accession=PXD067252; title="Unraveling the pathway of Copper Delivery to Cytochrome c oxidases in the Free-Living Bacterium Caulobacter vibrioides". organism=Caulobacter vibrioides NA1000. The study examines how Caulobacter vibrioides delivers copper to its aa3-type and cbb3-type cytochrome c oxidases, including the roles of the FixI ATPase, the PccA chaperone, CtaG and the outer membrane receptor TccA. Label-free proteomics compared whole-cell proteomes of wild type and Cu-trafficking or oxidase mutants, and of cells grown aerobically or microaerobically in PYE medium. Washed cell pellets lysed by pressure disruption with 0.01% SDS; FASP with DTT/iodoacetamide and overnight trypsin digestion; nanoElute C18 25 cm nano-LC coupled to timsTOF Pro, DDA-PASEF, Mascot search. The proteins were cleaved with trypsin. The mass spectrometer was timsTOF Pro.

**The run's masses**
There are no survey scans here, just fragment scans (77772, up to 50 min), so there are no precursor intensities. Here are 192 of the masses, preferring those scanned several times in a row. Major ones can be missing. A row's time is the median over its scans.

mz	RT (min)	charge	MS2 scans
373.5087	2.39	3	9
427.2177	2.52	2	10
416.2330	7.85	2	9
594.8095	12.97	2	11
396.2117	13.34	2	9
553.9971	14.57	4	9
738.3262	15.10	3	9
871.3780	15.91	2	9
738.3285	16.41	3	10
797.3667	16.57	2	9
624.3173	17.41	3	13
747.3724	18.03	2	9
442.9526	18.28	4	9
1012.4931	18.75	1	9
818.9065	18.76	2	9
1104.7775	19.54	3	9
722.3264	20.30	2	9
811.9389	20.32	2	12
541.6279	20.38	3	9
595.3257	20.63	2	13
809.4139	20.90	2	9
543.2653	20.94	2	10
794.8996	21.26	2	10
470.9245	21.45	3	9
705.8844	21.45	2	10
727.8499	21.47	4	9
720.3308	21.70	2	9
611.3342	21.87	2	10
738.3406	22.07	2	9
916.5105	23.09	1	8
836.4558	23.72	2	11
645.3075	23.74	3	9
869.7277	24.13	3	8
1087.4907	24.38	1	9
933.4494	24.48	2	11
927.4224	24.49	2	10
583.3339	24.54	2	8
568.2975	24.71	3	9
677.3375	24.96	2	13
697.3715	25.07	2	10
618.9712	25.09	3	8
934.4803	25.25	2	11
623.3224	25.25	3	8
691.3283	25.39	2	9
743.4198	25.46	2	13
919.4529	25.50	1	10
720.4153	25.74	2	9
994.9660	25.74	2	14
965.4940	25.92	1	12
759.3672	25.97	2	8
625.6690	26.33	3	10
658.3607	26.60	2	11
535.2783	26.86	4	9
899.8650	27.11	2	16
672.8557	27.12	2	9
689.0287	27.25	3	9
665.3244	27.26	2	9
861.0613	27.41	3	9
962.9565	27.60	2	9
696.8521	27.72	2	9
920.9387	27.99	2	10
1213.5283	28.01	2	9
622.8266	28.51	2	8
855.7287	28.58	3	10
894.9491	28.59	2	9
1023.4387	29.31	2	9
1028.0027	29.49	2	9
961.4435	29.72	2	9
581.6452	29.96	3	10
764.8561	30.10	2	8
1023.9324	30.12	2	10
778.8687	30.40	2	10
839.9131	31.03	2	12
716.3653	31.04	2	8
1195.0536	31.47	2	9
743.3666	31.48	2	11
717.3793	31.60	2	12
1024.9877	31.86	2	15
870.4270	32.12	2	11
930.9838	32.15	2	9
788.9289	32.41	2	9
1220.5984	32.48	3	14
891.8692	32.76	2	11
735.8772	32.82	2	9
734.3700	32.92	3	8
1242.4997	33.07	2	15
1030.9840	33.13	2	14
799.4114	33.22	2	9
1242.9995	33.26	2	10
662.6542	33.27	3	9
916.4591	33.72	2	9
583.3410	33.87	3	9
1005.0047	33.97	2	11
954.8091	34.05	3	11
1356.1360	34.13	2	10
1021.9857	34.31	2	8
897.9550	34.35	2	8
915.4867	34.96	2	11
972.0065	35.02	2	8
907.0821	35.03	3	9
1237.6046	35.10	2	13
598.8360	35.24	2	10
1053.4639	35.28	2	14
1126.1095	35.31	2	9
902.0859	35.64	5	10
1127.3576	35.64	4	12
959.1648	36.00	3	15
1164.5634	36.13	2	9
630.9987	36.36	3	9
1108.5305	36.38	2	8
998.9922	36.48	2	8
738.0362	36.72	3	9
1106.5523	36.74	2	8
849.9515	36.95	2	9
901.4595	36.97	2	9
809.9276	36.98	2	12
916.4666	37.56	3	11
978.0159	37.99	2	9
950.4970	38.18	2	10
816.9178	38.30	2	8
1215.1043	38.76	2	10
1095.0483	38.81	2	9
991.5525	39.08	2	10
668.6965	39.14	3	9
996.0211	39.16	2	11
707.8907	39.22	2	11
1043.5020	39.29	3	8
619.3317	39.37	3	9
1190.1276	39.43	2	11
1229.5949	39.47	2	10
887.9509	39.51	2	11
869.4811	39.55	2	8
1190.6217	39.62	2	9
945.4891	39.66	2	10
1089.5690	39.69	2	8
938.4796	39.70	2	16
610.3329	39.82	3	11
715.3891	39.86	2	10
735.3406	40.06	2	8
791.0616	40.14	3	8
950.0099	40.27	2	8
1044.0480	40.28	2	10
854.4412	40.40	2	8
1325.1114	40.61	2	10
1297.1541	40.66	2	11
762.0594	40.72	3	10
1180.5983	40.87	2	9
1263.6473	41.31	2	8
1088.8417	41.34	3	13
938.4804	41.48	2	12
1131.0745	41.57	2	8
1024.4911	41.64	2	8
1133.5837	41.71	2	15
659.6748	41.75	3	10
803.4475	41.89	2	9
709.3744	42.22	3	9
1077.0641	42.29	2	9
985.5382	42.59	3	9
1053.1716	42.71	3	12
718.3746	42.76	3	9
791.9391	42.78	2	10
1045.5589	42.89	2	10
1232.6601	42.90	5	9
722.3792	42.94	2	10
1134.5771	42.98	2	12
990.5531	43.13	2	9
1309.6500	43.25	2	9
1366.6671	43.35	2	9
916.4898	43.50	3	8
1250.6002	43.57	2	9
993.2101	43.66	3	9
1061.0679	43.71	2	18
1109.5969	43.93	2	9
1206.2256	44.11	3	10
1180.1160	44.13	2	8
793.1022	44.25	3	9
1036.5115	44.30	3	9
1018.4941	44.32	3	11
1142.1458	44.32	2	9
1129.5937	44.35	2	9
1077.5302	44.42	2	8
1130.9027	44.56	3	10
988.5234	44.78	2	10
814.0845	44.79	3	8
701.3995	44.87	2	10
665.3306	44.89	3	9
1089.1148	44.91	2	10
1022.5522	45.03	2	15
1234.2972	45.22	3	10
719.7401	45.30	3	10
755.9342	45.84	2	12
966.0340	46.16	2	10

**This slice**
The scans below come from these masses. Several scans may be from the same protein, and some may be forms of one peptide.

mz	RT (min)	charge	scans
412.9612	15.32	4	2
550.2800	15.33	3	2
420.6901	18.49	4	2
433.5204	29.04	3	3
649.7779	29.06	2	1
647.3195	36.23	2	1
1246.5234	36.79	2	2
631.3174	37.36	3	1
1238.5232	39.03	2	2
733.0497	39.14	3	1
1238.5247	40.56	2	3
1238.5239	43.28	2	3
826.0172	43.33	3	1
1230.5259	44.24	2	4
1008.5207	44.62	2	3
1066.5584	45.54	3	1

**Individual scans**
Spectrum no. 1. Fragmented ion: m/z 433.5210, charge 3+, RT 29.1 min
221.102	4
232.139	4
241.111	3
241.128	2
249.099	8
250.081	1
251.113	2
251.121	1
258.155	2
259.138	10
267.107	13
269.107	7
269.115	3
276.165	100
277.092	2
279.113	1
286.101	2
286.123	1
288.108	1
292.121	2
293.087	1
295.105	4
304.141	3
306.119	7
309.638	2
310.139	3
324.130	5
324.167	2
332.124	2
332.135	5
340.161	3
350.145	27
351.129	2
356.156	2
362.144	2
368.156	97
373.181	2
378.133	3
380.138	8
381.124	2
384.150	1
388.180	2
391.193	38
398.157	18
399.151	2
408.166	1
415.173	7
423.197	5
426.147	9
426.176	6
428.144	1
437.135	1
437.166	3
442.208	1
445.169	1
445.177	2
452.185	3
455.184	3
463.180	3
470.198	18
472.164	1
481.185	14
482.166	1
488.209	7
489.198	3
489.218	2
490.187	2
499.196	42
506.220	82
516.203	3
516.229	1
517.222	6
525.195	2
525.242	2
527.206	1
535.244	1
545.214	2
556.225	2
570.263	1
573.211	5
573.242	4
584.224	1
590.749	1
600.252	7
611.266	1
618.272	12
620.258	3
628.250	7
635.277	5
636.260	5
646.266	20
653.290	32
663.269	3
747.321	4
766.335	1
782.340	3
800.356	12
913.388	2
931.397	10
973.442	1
Best hit: TEHMFFDDTR 0.99
From: Pyruvate, phosphate dikinase (CCNA_01538, A0A0H3C7L8)
Explained peaks:
241.111	int HM-CO
249.099	int EH-H2O
251.121	int MF-CO
258.155	y2-H2O
259.138	y2-NH3
267.107	int EH
269.107	int HM
276.165	y2
279.113	int MF
340.161	a3
350.145	b3-H2O
368.156	b3
373.181	y3-H2O
391.193	y3
481.185	b4-H2O
488.209	y4-H2O
489.198	y4-NH3
499.196	b4
506.220	y4
525.195	int FFDD
545.214	int EHMF
618.272	a5
628.250	b5-H2O
635.277	y5-H2O
636.260	y5-NH3
646.266	b5
653.290	y5
782.340	y6-H2O
800.356	y6
913.388	y7-H2O
931.397	y7

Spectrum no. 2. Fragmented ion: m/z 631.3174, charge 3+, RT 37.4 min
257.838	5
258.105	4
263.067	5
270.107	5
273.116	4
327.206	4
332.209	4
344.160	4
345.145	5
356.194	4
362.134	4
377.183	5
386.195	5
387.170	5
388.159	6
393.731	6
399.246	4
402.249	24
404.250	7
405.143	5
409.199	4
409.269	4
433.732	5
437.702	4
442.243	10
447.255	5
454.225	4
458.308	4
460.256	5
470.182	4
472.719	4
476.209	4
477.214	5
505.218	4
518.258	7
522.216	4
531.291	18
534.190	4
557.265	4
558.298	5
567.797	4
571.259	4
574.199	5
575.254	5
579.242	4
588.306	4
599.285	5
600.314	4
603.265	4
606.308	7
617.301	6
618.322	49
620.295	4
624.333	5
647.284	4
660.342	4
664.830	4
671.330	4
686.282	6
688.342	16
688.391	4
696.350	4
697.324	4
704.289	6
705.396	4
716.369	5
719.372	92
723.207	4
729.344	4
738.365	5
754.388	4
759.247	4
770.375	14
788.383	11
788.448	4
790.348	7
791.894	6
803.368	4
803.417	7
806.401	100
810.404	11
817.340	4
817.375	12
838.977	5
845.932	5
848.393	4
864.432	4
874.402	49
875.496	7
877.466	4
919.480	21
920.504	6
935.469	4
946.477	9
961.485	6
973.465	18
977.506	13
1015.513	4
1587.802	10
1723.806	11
Best hit: IAVDM[+15.9949]AAEGVISTSEAVGR 0.99
From: Pyruvate, phosphate dikinase (CCNA_01538, A0A0H3C7L8)
Explained peaks:
402.249	y4
405.143	int DM[+15.9949]AA
531.291	y5
599.285	b6-H2O
600.314	y6-H2O
617.301	b6
618.322	y6
660.342	a7
688.342	b7
719.372	y7
738.365	y15-H2O++
788.383	y8-H2O
806.401	y8
810.404	b9-CH4SO
817.375	b8
874.402	b9
919.480	y9
946.477	parent++
973.465	b10

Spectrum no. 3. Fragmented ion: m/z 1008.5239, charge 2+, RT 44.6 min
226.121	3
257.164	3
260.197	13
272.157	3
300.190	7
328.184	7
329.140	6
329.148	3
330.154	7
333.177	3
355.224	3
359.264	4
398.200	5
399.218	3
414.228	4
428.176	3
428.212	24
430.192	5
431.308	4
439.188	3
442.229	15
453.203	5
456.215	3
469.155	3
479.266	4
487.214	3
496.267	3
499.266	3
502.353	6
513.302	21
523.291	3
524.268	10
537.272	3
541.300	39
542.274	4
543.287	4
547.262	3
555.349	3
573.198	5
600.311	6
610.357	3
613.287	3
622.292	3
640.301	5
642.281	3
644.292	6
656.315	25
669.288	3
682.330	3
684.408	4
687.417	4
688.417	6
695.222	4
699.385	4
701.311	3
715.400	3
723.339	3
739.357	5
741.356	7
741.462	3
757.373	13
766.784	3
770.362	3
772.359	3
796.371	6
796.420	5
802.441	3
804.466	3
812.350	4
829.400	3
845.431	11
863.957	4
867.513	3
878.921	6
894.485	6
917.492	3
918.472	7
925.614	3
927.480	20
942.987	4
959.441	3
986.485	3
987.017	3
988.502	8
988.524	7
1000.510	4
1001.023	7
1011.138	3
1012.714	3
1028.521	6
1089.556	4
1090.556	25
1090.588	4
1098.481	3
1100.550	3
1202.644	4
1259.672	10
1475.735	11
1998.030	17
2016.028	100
Best hit: LDVNVDTGLTADDWAAVIK 0.99
From: Pyruvate, phosphate dikinase (CCNA_01538, A0A0H3C7L8)
Explained peaks:
260.197	y2
300.190	a3
328.184	b3
359.264	y3
428.212	int DVNV
430.192	int NVDT
442.229	b4
513.302	a5
523.291	b5-H2O
524.268	b5-NH3
541.300	b5
656.315	b6
687.417	y6
739.357	b7-H2O
757.373	b7
796.371	b8-H2O
802.441	y7
927.480	b9
942.987	y18-H2O++
988.502	y9
1028.521	b10
1089.556	y10
1202.644	y11
1259.672	y12
1475.735	y14
2016.028	parent

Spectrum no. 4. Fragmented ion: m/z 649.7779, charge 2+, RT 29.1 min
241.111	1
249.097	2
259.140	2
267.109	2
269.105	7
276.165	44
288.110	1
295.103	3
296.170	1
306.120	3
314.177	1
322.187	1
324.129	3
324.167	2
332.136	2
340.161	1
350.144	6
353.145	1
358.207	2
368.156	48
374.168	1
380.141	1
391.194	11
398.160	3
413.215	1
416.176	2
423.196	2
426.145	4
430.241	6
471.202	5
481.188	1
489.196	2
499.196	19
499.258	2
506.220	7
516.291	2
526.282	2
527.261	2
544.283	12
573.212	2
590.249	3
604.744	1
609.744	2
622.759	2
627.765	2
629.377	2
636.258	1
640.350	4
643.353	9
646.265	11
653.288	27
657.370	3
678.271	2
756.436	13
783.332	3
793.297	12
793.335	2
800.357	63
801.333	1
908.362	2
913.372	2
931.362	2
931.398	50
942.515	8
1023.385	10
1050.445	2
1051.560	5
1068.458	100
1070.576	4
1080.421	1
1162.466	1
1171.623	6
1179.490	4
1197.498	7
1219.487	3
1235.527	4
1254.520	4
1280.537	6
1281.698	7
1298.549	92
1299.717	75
Same neutral mass as scan 1, in a different charge state and at about the same time. Recurring here: scan 1's b4, b5, y2, y3, y4, y5, y6 and y7.
Best hit: TEHMFFDDTR 0.99
From: Pyruvate, phosphate dikinase (CCNA_01538, A0A0H3C7L8)
Explained peaks:
241.111	int HM-CO
249.097	int EH-H2O
259.140	y2-NH3
267.109	int EH
269.105	int HM
276.165	y2
340.161	a3
350.144	b3-H2O
368.156	b3
374.168	y3-NH3
391.194	y3
416.176	int HMF
471.202	a4
481.188	b4-H2O
489.196	y4-NH3
499.196	b4
506.220	y4
590.249	y9-H2O++
636.258	y5-NH3
646.265	b5
653.288	y5
783.332	y6-NH3
793.335	b6
800.357	y6
908.362	b7
931.398	y7
1023.385	b8
1050.445	y8-H2O
1068.458	y8
1179.490	y9-H2O
1197.498	y9
1298.549	parent
Further peaks fit a co-eluting peptide: KTQWLVNPTGR [z=2] - b3 358.207, y4 430.241, y5 544.283, y6 643.353, b5 657.370, b6 756.436, y8 942.515, y9 1070.576, y10 1171.623

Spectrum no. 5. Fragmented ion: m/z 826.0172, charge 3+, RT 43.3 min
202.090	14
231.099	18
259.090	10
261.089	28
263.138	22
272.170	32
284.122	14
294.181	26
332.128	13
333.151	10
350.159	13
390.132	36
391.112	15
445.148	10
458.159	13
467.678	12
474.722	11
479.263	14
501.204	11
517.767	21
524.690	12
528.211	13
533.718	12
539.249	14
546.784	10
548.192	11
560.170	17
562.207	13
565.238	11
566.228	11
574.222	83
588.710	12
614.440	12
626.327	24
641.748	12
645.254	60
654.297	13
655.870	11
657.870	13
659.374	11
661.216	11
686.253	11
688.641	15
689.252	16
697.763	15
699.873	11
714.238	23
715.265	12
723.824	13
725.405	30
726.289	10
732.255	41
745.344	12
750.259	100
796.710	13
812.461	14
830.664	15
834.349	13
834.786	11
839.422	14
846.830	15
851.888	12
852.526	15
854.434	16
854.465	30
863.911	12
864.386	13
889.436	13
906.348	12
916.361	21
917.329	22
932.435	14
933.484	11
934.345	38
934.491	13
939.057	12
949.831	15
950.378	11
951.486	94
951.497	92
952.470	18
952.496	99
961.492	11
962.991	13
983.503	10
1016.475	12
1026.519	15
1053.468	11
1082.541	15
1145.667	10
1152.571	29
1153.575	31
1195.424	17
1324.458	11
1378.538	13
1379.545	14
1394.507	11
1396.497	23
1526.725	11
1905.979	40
Best hit: EEM[+15.9949]GDTAPSMEEAMPEVFGQFK 0.99
From: Pyruvate, phosphate dikinase (CCNA_01538, A0A0H3C7L8)
Explained peaks:
231.099	a2
259.090	b2
294.181	y2
332.128	int EAM
390.132	int MEE
479.263	y4
560.170	b5-H2O
626.327	y5
645.254	int PSMEEA
661.216	b6-H2O
725.405	y6
732.255	b7-H2O
750.259	b7
854.434	y7
863.911	y15++
906.348	a9
933.484	y8-H2O
934.345	b9
934.491	y8-H2O M+1
951.497	y8
952.496	y8 M+1
1082.541	y9
1153.575	y10
1394.507	b13

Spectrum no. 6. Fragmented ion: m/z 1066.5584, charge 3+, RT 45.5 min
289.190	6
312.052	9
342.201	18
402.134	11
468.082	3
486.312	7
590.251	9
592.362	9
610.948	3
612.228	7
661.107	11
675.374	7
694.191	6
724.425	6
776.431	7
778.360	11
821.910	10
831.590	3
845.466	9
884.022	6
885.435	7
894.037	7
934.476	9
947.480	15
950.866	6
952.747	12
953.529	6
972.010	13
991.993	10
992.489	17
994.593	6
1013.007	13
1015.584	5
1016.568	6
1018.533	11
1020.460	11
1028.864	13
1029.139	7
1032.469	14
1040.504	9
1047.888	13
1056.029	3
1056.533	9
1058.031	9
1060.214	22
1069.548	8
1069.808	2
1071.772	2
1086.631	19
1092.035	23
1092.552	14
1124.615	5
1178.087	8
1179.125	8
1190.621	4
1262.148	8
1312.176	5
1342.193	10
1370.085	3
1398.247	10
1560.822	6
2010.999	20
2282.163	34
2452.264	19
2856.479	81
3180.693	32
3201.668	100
Best hit: LLDPPLHEFLPHTEEDVQAVAVATGLDAAK picked at isotope +1 0.25; else LLDPPLHEFLPHTEEDVQ[+0.9840]AVAVATGLDAAK 0.20; else other 0.55
From: Pyruvate, phosphate dikinase (CCNA_01538, A0A0H3C7L8), if the peptide is right
Explained peaks (top candidate):
289.190	y3
342.201	b3
675.374	y7
845.466	y9
885.435	y18-H2O++
991.993	b17++
992.489	b17++ M+1
1015.584	y11
1056.029	b18++
1056.533	b18++ M+1
1060.214	parent-H2O+++
1086.631	y12
1312.176	b24++
2282.163	y22

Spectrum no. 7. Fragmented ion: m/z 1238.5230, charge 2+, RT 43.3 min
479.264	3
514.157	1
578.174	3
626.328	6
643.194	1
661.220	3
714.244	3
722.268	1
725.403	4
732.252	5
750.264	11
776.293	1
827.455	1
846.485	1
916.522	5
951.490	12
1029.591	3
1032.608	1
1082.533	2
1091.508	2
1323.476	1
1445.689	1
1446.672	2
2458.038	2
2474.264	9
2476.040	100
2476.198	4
Same neutral mass as scan 5, at another charge and at about the same time. Recurring here: that scan's b7, y4, y5, y6, y8 and y9.
Best hit: EEM[+15.9949]GDTAPSMEEAMPEVFGQFK 0.90
From: Pyruvate, phosphate dikinase (CCNA_01538, A0A0H3C7L8)
Explained peaks:
479.264	y4
578.174	b5
626.328	y5
661.220	b6-H2O
722.268	a7
725.403	y6
732.252	b7-H2O
750.264	b7
951.490	y8
1082.533	y9
1323.476	b12
2476.040	parent

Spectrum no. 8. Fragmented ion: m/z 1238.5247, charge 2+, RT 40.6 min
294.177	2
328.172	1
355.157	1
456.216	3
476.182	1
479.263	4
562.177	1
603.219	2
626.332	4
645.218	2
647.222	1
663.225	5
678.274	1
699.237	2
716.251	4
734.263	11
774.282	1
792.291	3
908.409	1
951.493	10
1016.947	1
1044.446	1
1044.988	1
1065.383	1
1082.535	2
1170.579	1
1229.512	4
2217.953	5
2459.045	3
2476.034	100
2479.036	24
The same precursor as scan 7, but 3 min earlier. A modification may sit on another residue here, which would move the fragments between the two sites. Recurring here: that scan's y4, y5, y8 and y9.
Best hit: EEMGDTAPSM[+15.9949]EEAMPEVFGQFK 0.90
From: Pyruvate, phosphate dikinase (CCNA_01538, A0A0H3C7L8)
Explained peaks:
294.177	y2
479.263	y4
562.177	b5
626.332	y5
645.218	b6-H2O
663.225	b6
716.251	b7-H2O
734.263	b7
951.493	y8
1065.383	b10
1082.535	y9
1229.512	parent-H2O++
2217.953	y20
2476.034	parent

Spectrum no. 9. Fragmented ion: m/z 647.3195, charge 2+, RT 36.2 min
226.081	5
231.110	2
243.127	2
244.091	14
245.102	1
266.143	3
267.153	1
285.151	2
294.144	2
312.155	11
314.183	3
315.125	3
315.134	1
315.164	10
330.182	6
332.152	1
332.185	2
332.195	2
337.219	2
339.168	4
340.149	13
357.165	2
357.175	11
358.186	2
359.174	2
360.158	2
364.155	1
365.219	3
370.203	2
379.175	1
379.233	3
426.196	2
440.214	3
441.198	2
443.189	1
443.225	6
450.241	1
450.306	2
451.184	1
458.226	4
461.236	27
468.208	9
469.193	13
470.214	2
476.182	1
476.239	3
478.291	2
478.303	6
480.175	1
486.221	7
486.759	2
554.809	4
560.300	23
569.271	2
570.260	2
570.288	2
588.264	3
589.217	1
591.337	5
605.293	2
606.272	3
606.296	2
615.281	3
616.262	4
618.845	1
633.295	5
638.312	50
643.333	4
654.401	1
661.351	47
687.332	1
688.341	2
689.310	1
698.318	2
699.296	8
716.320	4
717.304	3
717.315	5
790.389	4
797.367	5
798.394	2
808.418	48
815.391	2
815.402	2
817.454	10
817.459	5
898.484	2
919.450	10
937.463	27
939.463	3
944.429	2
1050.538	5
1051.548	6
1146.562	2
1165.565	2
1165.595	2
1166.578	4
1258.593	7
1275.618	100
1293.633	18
Best hit: QDIEFTVEQGK 0.99
From: Pyruvate, phosphate dikinase (CCNA_01538, A0A0H3C7L8)
Explained peaks:
226.081	b2-H2O
244.091	b2
314.183	y3-H2O
315.164	y3-NH3
332.195	y3
339.168	b3-H2O
340.149	b3-NH3
357.175	b3
443.225	y4-H2O
458.226	a4
461.236	y4
468.208	b4-H2O
469.193	b4-NH3
486.221	b4
560.300	y5
605.293	a5
615.281	b5-H2O
616.262	b5-NH3
633.295	b5
638.312	parent-H2O++
643.333	y6-H2O
661.351	y6
716.320	b6-H2O
717.304	b6-NH3
808.418	y7
815.391	b7-H2O
919.450	y8-H2O
937.463	y8
944.429	b8-H2O
1050.538	y9
1051.548	y9 M+1
1165.565	y10
1293.633	parent

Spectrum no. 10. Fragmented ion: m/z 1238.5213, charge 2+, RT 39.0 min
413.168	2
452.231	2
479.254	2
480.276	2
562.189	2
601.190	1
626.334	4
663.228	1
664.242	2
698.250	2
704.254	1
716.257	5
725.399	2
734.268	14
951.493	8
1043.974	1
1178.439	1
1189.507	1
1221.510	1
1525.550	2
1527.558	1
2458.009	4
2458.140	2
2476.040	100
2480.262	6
The same neutral mass as scan 5, in a different charge state, but 4 min earlier. A modification may sit on another residue here, which would move the fragments between the two sites. Shared peaks include scan 5's y4, y5, y6 and y8.
Best hit: EEMGDTAPSMEEAM[+15.9949]PEVFGQFK 0.85; else EEMGDTAPSM[+15.9949]EEAMPEVFGQFK 0.05
From: Pyruvate, phosphate dikinase (CCNA_01538, A0A0H3C7L8)
Explained peaks (top candidate):
479.254	y4
562.189	b5
626.334	y5
663.228	b6
716.257	b7-H2O
725.399	y6
734.268	b7
951.493	y8
1043.974	y19++
1178.439	b11
1525.550	b14
2476.040	parent

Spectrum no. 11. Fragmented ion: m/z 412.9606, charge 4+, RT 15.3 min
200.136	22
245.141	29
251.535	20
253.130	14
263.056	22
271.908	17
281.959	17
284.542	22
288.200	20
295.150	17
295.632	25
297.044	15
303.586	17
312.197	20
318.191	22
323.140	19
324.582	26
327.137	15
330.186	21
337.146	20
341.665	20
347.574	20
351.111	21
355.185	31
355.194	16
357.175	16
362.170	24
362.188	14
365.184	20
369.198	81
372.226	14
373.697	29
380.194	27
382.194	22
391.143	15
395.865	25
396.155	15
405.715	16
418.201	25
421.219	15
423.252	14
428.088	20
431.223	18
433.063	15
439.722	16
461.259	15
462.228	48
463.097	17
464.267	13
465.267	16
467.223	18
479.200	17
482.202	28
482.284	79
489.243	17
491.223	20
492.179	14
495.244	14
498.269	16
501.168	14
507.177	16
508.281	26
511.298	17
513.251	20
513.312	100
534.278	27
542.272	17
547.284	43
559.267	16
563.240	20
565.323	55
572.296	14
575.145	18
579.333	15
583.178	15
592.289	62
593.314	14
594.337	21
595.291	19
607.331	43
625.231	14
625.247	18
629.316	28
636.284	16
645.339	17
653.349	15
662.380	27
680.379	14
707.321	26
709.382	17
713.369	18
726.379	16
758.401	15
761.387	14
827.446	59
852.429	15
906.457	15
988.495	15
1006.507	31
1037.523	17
Best hit: AKELHETNPM[+15.9949]LGHR 0.90
From: Pyruvate, phosphate dikinase (CCNA_01538, A0A0H3C7L8)
Explained peaks:
200.136	b2
295.150	y2-NH3
369.198	y3
462.228	b8++
482.284	y4
565.323	y5-CH4SO
579.333	b5
595.291	y10-H2O++
629.316	y5
726.379	y6
1006.507	y9-CH4SO

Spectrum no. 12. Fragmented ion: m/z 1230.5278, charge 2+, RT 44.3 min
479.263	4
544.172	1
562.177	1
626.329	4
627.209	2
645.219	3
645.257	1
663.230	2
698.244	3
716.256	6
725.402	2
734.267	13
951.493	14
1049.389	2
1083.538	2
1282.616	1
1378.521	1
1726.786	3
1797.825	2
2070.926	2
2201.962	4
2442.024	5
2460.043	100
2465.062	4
Against scan 10, the neutral mass is about 15.99 Da lighter. The peaks in common include that scan's b5, b6, b7, y4, y5, y6 and y8.
Best hit: EEMGDTAPSMEEAMPEVFGQFK 0.99
From: Pyruvate, phosphate dikinase (CCNA_01538, A0A0H3C7L8)
Explained peaks:
479.263	y4
544.172	b5-H2O
562.177	b5
626.329	y5
645.219	b6-H2O
645.257	int PSMEEA
663.230	b6
716.256	b7-H2O
725.402	y6
734.267	b7
951.493	y8
1049.389	b10
1282.616	y11
1378.521	b13
1726.786	y15
1797.825	y16
2070.926	y19
2201.962	y20
2460.043	parent

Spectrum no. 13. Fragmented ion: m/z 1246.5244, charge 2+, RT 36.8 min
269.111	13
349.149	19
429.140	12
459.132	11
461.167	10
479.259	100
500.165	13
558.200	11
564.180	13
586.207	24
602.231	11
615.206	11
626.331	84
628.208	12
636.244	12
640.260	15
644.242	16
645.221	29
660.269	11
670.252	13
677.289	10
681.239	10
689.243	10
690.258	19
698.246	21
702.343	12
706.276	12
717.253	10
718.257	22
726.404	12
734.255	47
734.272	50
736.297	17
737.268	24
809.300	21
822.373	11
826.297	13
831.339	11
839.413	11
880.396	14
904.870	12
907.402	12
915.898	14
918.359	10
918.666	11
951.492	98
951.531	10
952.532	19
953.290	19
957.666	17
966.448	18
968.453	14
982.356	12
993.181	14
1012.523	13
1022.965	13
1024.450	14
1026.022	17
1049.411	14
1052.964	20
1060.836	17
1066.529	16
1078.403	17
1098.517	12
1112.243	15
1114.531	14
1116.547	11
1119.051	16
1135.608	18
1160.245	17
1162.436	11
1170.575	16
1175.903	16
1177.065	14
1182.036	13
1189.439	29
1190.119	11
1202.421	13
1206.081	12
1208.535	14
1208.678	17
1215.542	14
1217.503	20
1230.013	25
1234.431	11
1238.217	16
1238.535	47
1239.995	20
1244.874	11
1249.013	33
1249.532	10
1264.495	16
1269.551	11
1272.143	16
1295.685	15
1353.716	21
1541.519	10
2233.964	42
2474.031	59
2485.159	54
Against scan 8, this peptide measures about 16.00 Da heavier. Recurring here: scan 8's b7, y4, y5 and y8. Shifted by that mass: that scan's y9 to 1098.517, y20 to 2233.964.
Best hit: EEMGDTAPSM[+15.9949]EEAM[+15.9949]PEVFGQFK 0.90
From: Pyruvate, phosphate dikinase (CCNA_01538, A0A0H3C7L8)
Explained peaks:
429.140	b4-H2O
461.167	int PSM[+15.9949]E
479.259	y4
626.331	y5
645.221	b6-H2O
706.276	a7
734.272	b7
822.373	y14-H2O++
918.359	b9
951.492	y8
1098.517	y9
1541.519	b14
2233.964	y20

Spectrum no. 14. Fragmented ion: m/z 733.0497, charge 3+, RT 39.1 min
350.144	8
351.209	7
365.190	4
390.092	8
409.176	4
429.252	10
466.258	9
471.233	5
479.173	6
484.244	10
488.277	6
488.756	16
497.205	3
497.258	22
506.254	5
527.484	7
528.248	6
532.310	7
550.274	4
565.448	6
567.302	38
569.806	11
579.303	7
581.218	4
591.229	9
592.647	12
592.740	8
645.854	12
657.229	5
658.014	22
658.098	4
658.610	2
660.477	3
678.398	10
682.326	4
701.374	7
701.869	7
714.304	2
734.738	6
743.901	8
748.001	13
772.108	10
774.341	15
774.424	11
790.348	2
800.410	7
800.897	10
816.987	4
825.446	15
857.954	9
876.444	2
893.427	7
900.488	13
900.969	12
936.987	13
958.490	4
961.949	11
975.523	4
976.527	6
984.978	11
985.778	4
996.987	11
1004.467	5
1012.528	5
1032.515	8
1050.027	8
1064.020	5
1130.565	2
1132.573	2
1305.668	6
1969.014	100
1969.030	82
Best hit: VEPASLDQLLHPTIDPSAHR picked at isotope +1 0.75; else VEPASLDQ[+0.9840]LLHPTIDPSAHR 0.10
From: Pyruvate, phosphate dikinase (CCNA_01538, A0A0H3C7L8)
Explained peaks (top candidate):
484.244	b5
497.258	y9++
550.274	y5-NH3
567.302	y5
579.303	b6-H2O
682.326	y6
701.374	b13++
800.410	y14++
900.488	y16++
975.523	y18-H2O++
1130.565	y10

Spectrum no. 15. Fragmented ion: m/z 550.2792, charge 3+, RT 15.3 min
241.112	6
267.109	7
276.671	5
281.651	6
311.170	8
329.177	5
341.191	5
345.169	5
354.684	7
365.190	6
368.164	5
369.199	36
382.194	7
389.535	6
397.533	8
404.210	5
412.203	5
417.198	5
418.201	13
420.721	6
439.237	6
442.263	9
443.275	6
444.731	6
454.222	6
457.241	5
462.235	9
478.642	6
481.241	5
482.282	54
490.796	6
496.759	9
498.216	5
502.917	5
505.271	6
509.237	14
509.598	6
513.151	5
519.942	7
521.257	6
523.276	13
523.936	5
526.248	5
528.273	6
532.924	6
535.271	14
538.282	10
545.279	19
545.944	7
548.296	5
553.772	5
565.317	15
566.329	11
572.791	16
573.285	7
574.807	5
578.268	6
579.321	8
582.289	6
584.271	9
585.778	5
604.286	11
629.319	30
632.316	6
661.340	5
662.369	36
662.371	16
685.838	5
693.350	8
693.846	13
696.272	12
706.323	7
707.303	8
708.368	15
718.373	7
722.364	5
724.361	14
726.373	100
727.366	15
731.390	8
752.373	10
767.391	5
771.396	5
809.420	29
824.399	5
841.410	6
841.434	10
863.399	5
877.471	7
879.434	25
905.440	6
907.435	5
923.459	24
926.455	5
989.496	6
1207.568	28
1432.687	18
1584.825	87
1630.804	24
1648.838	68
Same neutral mass as scan 11, at another charge and at about the same time. Recurring here: that scan's b5, b8++, y3, y4, y5 and y6.
Best hit: AKELHETNPM[+15.9949]LGHR 0.99
From: Pyruvate, phosphate dikinase (CCNA_01538, A0A0H3C7L8)
Explained peaks:
281.651	b5-NH3++
311.170	b3-H2O
329.177	b3
354.684	b6++
369.199	y3
412.203	y7-NH3++
442.263	b4
462.235	b8++
481.241	int LHET
482.282	y4
509.237	int ELHE
565.317	y5-CH4SO
579.321	b5
584.271	b10++
604.286	y10++
629.319	y5
632.316	b11-NH3++
662.371	y6-CH4SO
708.368	b6
726.373	y6
809.420	b7
905.440	b8-H2O
923.459	b8
1207.568	y10
1432.687	y12-NH3

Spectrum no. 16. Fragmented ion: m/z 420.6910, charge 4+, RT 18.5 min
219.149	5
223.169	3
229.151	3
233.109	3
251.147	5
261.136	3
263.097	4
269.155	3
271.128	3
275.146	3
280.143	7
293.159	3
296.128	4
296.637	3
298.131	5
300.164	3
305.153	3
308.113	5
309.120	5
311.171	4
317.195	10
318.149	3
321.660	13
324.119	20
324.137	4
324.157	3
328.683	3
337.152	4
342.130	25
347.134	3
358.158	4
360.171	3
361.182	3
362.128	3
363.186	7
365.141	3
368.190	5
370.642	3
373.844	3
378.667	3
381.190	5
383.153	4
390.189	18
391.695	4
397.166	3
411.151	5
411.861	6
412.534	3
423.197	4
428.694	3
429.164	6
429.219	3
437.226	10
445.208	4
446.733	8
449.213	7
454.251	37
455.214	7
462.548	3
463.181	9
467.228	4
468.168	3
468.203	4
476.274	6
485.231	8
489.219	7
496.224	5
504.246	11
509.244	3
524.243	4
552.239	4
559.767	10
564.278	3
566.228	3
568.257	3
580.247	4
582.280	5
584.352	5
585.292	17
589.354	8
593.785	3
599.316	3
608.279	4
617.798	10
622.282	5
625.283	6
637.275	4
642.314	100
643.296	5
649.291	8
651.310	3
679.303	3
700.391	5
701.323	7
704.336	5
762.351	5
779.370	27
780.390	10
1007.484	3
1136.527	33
Best hit: EETSPEDIHGMHAAR 0.99
From: Pyruvate, phosphate dikinase (CCNA_01538, A0A0H3C7L8)
Explained peaks:
300.164	y3-NH3
317.195	y3
321.660	y6++
342.130	b3-H2O
358.158	int EDI
390.189	y7++
397.166	int GMHA
411.861	y11+++
423.197	int DIHG
429.164	b4-H2O
437.226	y4-NH3
446.733	y8++
454.251	y4
455.214	int PEDI
504.246	y9++
559.767	y10-H2O++
585.292	y5
625.283	y6-NH3
642.314	y6
649.291	int PEDIHG
762.351	y7-NH3
779.370	y7
1007.484	y9
1136.527	y10

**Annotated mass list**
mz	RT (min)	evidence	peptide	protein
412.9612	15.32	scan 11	AKELHETNPM[+15.9949]LGHR	Pyruvate, phosphate dikinase (A0A0H3C7L8)
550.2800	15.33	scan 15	AKELHETNPM[+15.9949]LGHR	Pyruvate, phosphate dikinase (A0A0H3C7L8)
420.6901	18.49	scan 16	EETSPEDIHGMHAAR	Pyruvate, phosphate dikinase (A0A0H3C7L8)
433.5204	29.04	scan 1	TEHMFFDDTR	Pyruvate, phosphate dikinase (A0A0H3C7L8)
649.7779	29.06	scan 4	TEHMFFDDTR	Pyruvate, phosphate dikinase (A0A0H3C7L8)
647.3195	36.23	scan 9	QDIEFTVEQGK	Pyruvate, phosphate dikinase (A0A0H3C7L8)
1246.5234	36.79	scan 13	EEMGDTAPSM[+15.9949]EEAM[+15.9949]PEVFGQFK	Pyruvate, phosphate dikinase (A0A0H3C7L8)
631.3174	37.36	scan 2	IAVDM[+15.9949]AAEGVISTSEAVGR	Pyruvate, phosphate dikinase (A0A0H3C7L8)
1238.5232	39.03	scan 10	EEMGDTAPSMEEAM[+15.9949]PEVFGQFK (site uncertain)	Pyruvate, phosphate dikinase (A0A0H3C7L8)
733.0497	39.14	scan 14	VEPASLDQLLHPTIDPSAHR picked at isotope +1 (uncertain)	Pyruvate, phosphate dikinase (A0A0H3C7L8)
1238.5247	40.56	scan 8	EEMGDTAPSM[+15.9949]EEAMPEVFGQFK	Pyruvate, phosphate dikinase (A0A0H3C7L8)
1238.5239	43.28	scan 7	EEM[+15.9949]GDTAPSMEEAMPEVFGQFK	Pyruvate, phosphate dikinase (A0A0H3C7L8)
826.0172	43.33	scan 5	EEM[+15.9949]GDTAPSMEEAMPEVFGQFK	Pyruvate, phosphate dikinase (A0A0H3C7L8)
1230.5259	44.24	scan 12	EEMGDTAPSMEEAMPEVFGQFK	Pyruvate, phosphate dikinase (A0A0H3C7L8)
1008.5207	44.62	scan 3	LDVNVDTGLTADDWAAVIK	Pyruvate, phosphate dikinase (A0A0H3C7L8)
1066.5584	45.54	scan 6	LLDPPLHEFLPHTEEDVQAVAVATGLDAAK picked at isotope +1 (only a guess)	Pyruvate, phosphate dikinase (A0A0H3C7L8), if the peptide is right

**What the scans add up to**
- Scans 1, 2, 3, 4, 5, 7, 8, 9, 10, 11, 12, 13, 14, 15 and 16: 8 peptides of Pyruvate, phosphate dikinase (CCNA_01538, A0A0H3C7L8). These scans cover residues 174-192, 307-328, 342-352, 371-409, 449-463, 582-591 and 672-685 of its 896 residues. Scan 6 may belong here too.